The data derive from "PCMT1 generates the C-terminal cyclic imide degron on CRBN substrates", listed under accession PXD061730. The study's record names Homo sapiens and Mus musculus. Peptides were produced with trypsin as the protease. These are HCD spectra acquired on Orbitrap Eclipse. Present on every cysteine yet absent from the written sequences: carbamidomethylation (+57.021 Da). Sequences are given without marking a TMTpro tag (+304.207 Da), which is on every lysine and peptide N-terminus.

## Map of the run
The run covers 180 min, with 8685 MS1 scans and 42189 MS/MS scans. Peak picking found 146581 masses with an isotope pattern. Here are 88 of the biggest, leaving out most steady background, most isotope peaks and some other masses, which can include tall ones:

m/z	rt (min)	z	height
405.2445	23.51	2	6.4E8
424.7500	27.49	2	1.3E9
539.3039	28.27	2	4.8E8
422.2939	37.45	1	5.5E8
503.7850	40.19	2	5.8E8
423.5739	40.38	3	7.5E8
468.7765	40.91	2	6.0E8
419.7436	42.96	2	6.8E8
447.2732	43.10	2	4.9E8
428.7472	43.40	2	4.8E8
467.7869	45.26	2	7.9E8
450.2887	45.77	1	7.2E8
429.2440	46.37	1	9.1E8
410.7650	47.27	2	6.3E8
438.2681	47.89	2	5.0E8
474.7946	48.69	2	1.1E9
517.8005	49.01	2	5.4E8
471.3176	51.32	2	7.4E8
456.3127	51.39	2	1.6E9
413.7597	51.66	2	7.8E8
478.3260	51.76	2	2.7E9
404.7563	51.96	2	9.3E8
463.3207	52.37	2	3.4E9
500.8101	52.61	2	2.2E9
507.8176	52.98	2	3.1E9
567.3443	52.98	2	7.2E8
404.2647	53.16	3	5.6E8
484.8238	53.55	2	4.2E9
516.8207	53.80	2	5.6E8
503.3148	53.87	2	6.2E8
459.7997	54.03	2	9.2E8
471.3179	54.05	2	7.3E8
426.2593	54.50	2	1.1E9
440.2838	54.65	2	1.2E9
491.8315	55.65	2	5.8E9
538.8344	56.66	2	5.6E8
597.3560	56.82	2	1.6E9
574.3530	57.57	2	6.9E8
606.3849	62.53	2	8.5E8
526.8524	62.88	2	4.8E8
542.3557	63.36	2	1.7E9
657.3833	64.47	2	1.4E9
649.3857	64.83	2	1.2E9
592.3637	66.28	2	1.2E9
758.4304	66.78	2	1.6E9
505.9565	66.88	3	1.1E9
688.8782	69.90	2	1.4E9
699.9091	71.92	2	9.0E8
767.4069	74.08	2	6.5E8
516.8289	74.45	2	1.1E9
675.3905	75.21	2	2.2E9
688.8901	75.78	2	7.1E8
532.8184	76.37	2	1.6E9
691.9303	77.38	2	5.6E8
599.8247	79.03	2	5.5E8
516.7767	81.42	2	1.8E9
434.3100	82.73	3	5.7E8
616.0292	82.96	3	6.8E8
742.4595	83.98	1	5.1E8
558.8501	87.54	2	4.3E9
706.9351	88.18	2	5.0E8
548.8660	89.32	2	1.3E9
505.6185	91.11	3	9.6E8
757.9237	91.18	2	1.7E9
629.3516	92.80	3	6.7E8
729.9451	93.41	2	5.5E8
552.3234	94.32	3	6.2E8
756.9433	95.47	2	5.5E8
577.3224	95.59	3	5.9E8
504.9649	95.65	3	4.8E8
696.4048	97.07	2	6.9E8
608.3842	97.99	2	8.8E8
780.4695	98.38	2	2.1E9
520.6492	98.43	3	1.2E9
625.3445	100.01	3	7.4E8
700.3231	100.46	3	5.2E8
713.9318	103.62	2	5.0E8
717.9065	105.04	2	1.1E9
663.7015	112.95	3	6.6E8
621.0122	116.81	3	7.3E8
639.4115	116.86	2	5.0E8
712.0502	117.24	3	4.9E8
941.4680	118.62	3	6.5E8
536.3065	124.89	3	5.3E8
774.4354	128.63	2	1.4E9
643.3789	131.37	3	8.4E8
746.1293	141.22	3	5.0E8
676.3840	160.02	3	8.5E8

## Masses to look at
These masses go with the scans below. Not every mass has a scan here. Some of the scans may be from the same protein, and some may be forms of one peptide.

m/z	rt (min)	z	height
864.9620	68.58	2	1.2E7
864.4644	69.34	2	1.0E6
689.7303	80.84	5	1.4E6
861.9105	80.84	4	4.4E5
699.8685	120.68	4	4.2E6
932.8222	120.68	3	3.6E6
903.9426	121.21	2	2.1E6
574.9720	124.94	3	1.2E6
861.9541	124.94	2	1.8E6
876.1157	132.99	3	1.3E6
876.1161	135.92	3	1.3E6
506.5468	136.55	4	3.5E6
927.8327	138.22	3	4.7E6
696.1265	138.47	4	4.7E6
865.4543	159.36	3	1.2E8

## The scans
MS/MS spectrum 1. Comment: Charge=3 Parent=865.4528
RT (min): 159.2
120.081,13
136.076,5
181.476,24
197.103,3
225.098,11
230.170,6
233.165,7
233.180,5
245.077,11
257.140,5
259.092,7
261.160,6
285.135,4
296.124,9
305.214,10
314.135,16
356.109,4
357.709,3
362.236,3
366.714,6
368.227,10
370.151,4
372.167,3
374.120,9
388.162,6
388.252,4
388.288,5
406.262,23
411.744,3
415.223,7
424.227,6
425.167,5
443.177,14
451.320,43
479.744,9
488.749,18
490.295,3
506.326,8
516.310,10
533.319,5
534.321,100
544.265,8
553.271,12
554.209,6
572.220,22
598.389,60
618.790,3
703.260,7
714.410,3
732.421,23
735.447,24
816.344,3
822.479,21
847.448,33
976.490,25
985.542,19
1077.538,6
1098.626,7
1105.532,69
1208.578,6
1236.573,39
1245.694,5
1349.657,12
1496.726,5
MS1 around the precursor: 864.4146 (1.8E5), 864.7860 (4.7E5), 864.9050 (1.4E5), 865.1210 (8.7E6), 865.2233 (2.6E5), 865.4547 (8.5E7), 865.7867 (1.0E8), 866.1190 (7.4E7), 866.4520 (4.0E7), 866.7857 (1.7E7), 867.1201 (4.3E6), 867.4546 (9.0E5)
Ions assigned:
y1 +K 451.320
y2 +F 598.389
y3 +H 735.447
y3^2 368.227
y4 +S 822.479
y4^2 411.744
y5 +Y 985.542
y6 +I 1098.626
y7 +F 1245.694
b1 +T 406.262
b2 +Q 534.321
b4 +PT 732.421
b5 +D 847.448
b6 +E 976.490
b7 +E 1105.532
b8 +M 1236.573
b9 +L 1349.657
b10 +F 1496.726
b2-H2O 516.310
b4-H2O 714.410
a2 506.326
a7 1077.538
a8 1208.578
int(SH-CO) 197.103
int(SH) 225.098
int(LF-CO) 233.165
int(DE) 245.077
int(HF-CO) 257.140
int(EE) 259.092
int(LF) 261.160
int(HF) 285.135
int(PTD-H2O) 296.124
int(PTD) 314.135
int(DEE-H2O) 356.109
int(YSH-H2O) 370.151
int(SHF) 372.167
int(DEE) 374.120
int(YSH) 388.162
int(PTDE) 443.177
int(PTDEE) 572.220
int(PTDEEM) 703.260
Imm-F 120.081
Imm-Y 136.076
intact tag 305.214
Proposed peptide: TQPTDEEMLFIYSHFK (very strong)

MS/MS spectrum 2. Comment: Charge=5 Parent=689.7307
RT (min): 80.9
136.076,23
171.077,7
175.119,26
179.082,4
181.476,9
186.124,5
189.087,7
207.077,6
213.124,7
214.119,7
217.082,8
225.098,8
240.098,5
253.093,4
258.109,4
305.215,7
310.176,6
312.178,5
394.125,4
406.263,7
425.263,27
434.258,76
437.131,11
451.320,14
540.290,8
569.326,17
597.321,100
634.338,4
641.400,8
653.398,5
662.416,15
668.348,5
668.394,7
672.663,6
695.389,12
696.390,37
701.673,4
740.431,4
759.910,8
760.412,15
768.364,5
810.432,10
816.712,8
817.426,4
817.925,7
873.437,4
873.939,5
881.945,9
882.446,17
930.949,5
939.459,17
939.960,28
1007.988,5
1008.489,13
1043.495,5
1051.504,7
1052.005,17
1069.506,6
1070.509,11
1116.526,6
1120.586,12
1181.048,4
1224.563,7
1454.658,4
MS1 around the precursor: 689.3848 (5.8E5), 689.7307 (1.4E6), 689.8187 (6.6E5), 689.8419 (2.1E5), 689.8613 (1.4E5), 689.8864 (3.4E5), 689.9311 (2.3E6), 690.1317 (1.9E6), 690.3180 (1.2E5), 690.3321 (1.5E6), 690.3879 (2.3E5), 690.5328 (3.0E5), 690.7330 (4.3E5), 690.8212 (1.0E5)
Ions assigned:
y1 +R 175.119
y2 +H 312.178
y3 +L 425.263
y4 +D 540.290
y5 +Q 668.348
y9 1120.586
y11^2 +IR 695.389
y12^2 +E 759.910
y13^2 +D 817.426
y14^2 +E 881.945
y15^2 +D 939.459
y16^2 +H 1007.988
y17^2 +S 1051.504
b1 +E 434.258
b2 +Y 597.321
b3 +V 696.390
b4 +N 810.432
y14-NH3^2 873.437
y15-NH3^2 930.949
a1 406.263
a2 569.326
a3 668.394
int(ST-H2O) 171.077
int(VN-CO) 186.124
int(ST) 189.087
int(VN) 214.119
int(SE) 217.082
int(SH) 225.098
int(HD) 253.093
Imm-Y 136.076
intact tag 305.215
y13^2 13C 817.925
y14-NH3^2 13C 873.939
y14^2 13C 882.446
y15^2 13C 939.960
Proposed peptide: EYVNSTSEESHDEDEIRPVQQQDLHR (very strong)

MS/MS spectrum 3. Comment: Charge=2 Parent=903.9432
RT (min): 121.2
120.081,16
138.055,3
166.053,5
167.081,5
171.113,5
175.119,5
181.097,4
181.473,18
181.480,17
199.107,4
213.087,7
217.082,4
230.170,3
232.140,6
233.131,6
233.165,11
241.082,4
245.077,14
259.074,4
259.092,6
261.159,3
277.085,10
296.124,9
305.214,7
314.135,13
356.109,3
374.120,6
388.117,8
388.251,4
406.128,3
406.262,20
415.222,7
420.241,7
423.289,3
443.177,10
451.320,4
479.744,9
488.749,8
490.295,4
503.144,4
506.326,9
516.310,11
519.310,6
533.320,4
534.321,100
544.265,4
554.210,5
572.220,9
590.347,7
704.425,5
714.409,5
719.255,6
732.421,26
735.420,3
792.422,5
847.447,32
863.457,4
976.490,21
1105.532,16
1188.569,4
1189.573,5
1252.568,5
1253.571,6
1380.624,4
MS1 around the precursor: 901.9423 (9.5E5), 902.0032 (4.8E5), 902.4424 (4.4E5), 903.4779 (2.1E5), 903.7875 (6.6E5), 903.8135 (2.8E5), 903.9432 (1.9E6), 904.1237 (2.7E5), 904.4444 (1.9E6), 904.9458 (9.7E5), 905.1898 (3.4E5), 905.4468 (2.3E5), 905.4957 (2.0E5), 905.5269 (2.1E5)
Compared with scan 1, the neutral mass is about 787.46 Da lighter. Shared peaks include that scan's b1, b2, b4, b5, b6 and b7.
Ions assigned:
b1 +T 406.262
b2 +Q 534.321
b4 +PT 732.421
b5 +D 847.447
b6 +E 976.490
b7 +E 1105.532
b8 +M[Oxidation] 1252.568
b2-H2O 516.310
b4-H2O 714.409
b8-CH4SO 1188.569
a2 506.326
a4 704.425
int(PT-CO) 171.113
int(PT-H2O) 181.097
int(PT) 199.107
int(TD) 217.082
int(LF-CO) 233.165
int(EE-H2O) 241.082
int(DE) 245.077
int(EM[Oxidation]-H2O) 259.074
int(EE) 259.092
int(LF) 261.159
int(EM[Oxidation]) 277.085
int(PTD-H2O) 296.124
int(PTD) 314.135
int(DEE-H2O) 356.109
int(DEE) 374.120
int(EEM[Oxidation]-H2O) 388.117
int(EEM[Oxidation]) 406.128
int(PTDE) 443.177
int(PTDEE) 572.220
int(PTDEEM[Oxidation]) 719.255
Imm-F 120.081
intact tag 305.214
b8-CH4SO 13C 1189.573
b8 13C 1253.571
Proposed peptide: TQPTDEEM[Oxidation]LFIY (very strong)

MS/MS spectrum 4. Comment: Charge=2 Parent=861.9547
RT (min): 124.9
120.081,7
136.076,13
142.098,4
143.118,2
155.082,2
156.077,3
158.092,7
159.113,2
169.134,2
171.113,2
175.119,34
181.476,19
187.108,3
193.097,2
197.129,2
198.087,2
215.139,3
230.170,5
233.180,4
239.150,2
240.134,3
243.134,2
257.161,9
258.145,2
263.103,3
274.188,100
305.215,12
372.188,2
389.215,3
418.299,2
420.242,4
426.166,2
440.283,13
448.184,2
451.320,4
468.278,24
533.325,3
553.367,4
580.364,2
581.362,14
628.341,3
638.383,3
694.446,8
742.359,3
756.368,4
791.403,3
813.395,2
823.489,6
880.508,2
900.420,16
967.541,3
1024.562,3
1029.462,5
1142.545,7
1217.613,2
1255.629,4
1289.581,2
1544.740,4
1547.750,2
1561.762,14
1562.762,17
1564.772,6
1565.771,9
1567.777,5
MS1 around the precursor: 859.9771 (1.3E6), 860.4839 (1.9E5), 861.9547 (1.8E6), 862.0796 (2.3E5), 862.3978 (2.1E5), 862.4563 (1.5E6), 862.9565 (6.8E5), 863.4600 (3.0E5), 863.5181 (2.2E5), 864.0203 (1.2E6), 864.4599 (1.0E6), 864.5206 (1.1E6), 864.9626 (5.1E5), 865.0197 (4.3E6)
Ions assigned:
y1 +R 175.119
y2 +V 274.188
y3 +D 389.215
y6 +GYF 756.368
y8 +GS 900.420
y9 +E 1029.462
y10 +L 1142.545
y11 +I 1255.629
b1 +Y 468.278
b2 +I 581.362
b3 +L 694.446
b4 +E 823.489
b5 +G 880.508
b6 +S 967.541
b7 +G 1024.562
y1-NH3 158.092
y2-NH3 257.161
y3-NH3 372.188
a1 440.283
a2 553.367
int(LE-CO) 215.139
int(LE) 243.134
int(FD) 263.103
int(YFD) 426.166
Imm-F 120.081
Imm-Y 136.076
intact tag 305.215
Proposed peptide: YILEGSGYFDVR (very strong)

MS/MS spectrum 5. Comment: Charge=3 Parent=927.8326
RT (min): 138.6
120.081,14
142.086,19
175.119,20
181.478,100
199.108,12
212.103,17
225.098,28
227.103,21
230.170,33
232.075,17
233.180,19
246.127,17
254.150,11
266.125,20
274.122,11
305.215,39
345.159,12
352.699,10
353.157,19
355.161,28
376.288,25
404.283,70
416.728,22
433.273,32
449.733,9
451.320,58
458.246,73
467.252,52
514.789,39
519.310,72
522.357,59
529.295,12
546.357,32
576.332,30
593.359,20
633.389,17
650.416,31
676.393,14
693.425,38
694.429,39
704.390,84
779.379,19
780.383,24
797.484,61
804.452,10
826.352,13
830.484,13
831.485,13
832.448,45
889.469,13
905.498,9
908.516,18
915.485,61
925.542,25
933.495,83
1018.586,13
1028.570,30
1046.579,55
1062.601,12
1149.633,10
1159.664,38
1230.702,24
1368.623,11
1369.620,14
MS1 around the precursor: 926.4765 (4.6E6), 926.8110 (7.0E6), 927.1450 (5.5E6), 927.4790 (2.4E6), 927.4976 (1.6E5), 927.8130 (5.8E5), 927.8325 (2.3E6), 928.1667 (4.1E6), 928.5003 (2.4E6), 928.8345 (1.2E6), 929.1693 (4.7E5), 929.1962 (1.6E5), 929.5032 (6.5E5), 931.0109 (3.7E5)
Ions assigned:
y1 +K 451.320
y2 +A 522.357
y3 +Q 650.416
y4 +F 797.484
y5 +Q 925.542
y6 +H 1062.601
y7 +S 1149.633
b1 +V 404.283
b2 +D 519.310
b3 +G 576.332
b4 +Q 704.390
b5 +Q 832.448
b6 +T 933.495
b7 +I 1046.579
b8 +I 1159.664
b9 +A 1230.702
y3-NH3 633.389
y5-NH3 908.516
b6-H2O 915.485
b7-H2O 1028.570
a1 376.288
a4 676.393
a5 804.452
a6 905.498
a7 1018.586
int(SH) 225.098
int(AC) 232.075
int(CI-CO) 246.127
int(HQ) 266.125
int(CI) 274.122
int(IAC) 345.159
int(SHQ) 353.157
int(IIAC) 458.246
Imm-F 120.081
intact tag 305.215
Proposed peptide: VDGQQTIIACIESHQFQAK (very strong)

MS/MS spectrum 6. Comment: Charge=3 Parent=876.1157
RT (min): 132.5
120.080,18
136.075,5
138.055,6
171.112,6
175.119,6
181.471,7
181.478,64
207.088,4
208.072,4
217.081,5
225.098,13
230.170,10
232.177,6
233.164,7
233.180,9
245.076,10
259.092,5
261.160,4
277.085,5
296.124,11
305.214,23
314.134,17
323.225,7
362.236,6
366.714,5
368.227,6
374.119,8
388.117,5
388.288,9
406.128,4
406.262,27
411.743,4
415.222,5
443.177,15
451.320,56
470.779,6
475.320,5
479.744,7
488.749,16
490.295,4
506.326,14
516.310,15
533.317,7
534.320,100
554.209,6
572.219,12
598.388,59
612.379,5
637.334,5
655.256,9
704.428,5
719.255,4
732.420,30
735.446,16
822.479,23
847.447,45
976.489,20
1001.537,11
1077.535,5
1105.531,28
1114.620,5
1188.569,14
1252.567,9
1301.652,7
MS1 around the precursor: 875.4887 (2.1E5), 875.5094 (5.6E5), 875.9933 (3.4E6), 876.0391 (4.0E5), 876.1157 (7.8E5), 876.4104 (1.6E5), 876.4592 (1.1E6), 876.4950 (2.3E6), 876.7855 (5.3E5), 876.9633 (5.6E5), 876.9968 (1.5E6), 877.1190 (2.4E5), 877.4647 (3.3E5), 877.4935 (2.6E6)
Ions assigned: no assignments
Proposed peptide: unknown

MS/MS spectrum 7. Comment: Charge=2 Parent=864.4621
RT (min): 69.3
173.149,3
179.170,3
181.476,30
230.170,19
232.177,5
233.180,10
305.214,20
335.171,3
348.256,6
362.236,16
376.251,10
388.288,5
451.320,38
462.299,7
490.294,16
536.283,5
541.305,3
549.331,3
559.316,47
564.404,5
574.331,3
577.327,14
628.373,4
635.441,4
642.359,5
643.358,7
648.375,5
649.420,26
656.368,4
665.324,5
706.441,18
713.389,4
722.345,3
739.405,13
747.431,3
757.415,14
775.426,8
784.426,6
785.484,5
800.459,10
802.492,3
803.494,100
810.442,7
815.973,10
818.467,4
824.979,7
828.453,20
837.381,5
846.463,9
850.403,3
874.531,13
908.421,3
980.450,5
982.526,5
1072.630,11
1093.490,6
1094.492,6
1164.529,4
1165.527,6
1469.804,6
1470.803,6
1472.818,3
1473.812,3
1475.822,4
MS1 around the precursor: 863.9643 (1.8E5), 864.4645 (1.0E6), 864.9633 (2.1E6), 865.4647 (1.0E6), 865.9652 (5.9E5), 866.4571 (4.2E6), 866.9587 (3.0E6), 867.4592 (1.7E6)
Ions assigned:
y1 +K 451.320
y2 +I 564.404
y3 +A 635.441
b1 +A 376.251
b2 +C 536.283
b3 +E 665.324
b4 +G 722.345
b5 +Q 850.403
b7 +EN 1093.490
b8 +A 1164.529
a1 348.256
intact tag 305.214
b7 13C 1094.492
Proposed peptide: ACEGQENAIK (strong)

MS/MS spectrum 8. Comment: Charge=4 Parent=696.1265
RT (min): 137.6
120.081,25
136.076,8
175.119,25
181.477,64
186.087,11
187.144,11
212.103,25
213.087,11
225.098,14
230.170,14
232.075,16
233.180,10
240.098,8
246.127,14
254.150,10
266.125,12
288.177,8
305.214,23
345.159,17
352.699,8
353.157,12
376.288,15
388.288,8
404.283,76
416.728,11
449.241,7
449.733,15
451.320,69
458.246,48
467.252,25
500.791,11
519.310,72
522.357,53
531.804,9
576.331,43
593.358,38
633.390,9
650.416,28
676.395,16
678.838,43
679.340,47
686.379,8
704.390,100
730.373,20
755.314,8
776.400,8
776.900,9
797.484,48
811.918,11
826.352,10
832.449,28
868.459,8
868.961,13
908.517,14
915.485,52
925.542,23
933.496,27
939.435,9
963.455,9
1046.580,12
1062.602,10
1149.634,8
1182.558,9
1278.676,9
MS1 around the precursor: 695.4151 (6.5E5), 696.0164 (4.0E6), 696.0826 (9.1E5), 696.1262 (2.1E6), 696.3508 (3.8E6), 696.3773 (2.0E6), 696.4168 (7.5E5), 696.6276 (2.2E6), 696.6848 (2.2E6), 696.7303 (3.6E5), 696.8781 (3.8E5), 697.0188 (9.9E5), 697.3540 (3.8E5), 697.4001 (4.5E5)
The same neutral mass as scan 5, at another charge. Shared peaks include that scan's b7, y1, y2, y3, y4, y5, y6 and y7.
Ions assigned:
y1 +K 451.320
y2 +A 522.357
y3 +Q 650.416
y4 +F 797.484
y5 +Q 925.542
y6 +H 1062.602
y6^2 531.804
y7 +S 1149.634
y8 +E 1278.676
y10^2 +CI 776.400
y11^2 +A 811.918
y12^2 +I 868.459
b1 +V 404.283
b2 +D 519.310
b3 +G 576.331
b4 +Q 704.390
b5 +Q 832.449
b6 +T 933.496
b7 +I 1046.580
y3-NH3 633.390
y5-NH3 908.517
b4-H2O 686.379
b6-H2O 915.485
a1 376.288
a4 676.395
int(GQ) 186.087
int(SH) 225.098
int(AC) 232.075
int(HQ) 266.125
int(IAC) 345.159
int(SHQ) 353.157
int(IIAC) 458.246
Imm-F 120.081
intact tag 305.214
y10^2 13C 776.900
y12^2 13C 868.961
Proposed peptide: VDGQQTIIACIESHQFQAK (very strong)

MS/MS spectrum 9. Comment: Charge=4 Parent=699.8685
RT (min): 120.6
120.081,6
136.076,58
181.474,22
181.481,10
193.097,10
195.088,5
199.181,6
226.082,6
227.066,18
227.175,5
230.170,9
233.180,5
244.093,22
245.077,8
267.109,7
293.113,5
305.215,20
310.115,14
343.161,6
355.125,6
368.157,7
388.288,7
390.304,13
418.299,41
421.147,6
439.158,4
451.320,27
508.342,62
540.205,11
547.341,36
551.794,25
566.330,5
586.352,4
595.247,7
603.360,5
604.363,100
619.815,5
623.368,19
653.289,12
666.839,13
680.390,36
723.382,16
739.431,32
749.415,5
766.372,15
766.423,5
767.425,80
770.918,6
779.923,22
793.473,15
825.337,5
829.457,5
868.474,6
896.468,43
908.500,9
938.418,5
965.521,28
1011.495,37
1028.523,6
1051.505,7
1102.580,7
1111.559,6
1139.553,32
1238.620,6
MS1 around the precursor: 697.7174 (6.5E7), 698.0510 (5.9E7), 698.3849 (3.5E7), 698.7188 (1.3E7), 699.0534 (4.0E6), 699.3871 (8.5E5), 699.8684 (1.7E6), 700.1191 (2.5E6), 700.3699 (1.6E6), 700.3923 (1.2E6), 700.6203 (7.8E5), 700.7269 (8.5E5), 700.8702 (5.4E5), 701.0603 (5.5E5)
Ions assigned:
y1 +K 451.320
y2 +G 508.342
y3 +N[Deamidated] 623.368
y4 +G 680.390
y5 +L 793.473
y6 +D 908.500
y7 +G 965.521
y8 +H 1102.580
y8^2 551.794
y10^2 +TE 666.839
y11^2 +I 723.382
y12^2 +L 779.923
y13^2 +V 829.457
b1 +I 418.299
b2 +E 547.341
b3 +G 604.363
b4 +Y 767.425
b5 +E 896.468
b6 +D 1011.495
b7 +Q 1139.553
b8 +V 1238.620
y12-H2O^2 770.918
b3-H2O 586.352
b4-H2O 749.415
a1 390.304
a4 739.431
a5 868.474
a7 1111.559
int(HG) 195.088
int(LI-CO) 199.181
int(ED-H2O) 227.066
int(LI) 227.175
int(DQ) 244.093
int(ED) 245.077
int(EH) 267.109
int(YE) 293.113
int(HGD) 310.115
int(DQV) 343.161
int(TEH) 368.157
int(EHGD) 439.158
Imm-Y 136.076
intact tag 305.215
Proposed peptide: IEGYEDQVLITEHGDLGN[Deamidated]GK (very strong)

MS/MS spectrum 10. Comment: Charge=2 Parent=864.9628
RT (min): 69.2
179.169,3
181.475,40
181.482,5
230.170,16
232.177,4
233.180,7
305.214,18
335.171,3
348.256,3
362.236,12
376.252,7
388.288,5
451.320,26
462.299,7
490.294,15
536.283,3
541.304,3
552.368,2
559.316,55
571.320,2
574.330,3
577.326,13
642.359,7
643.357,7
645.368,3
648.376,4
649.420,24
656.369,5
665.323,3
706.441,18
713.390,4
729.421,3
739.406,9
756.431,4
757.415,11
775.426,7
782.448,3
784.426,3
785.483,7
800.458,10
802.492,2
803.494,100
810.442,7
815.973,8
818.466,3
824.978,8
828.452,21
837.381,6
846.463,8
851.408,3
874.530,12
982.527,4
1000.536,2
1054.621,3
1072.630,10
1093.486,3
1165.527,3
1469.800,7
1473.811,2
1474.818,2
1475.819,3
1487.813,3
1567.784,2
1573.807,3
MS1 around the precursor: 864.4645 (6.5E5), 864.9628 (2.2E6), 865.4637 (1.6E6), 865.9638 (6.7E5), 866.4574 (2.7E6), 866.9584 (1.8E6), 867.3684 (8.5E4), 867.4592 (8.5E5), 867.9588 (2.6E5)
Ions assigned: no assignments
Proposed peptide: none found

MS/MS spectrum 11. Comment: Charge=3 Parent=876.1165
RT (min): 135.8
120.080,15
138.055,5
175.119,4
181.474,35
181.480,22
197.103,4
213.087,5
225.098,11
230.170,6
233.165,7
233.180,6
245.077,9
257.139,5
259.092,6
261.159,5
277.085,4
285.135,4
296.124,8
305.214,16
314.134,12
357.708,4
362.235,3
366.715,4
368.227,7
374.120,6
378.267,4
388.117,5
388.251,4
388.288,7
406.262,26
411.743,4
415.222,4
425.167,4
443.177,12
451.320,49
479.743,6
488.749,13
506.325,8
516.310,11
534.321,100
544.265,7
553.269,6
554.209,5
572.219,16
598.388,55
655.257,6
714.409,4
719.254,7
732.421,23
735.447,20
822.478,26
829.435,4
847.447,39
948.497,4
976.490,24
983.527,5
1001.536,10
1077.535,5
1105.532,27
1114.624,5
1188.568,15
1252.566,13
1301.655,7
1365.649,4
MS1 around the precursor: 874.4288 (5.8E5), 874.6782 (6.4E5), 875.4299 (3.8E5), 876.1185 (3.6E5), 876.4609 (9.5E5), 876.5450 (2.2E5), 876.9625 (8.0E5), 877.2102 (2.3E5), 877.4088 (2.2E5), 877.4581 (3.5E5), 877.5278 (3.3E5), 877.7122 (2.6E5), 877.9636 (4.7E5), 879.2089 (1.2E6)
Ions assigned: no assignments
Proposed peptide: no reliable match

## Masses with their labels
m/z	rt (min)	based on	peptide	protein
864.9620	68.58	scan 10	not assigned	-
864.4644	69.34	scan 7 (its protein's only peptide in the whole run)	ACEGQENAIK	Pcsk1 (rests on one peptide)
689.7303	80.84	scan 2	EYVNSTSEESHDEDEIRPVQQQDLHR	Atad1
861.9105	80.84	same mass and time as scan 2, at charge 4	EYVNSTSEESHDEDEIRPVQQQDLHR	Atad1
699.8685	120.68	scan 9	IEGYEDQVLITEHGDLGN[Deamidated]GK	Capza2
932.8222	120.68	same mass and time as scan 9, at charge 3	IEGYEDQVLITEHGDLGN[Deamidated]GK	Capza2
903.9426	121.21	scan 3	TQPTDEEM[Oxidation]LFIY	Dbi
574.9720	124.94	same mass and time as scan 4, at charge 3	YILEGSGYFDVR	Adi1
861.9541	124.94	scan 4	YILEGSGYFDVR	Adi1
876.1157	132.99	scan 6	not assigned	-
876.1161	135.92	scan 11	not assigned	-
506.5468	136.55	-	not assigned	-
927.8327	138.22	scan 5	VDGQQTIIACIESHQFQAK	Capza2
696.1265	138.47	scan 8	VDGQQTIIACIESHQFQAK	Capza2
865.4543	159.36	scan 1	TQPTDEEMLFIYSHFK	Dbi

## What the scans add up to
- Scans 1 and 3: 2 peptides of Acyl-CoA-binding protein (Dbi, P31786). These scans cover residues 18-33 of its 87 residues.
- Scans 5, 8 and 9: 2 peptides of F-actin-capping protein subunit alpha-2 (Capza2, P47754). These scans cover residues 67-86 and 148-166 of its 286 residues.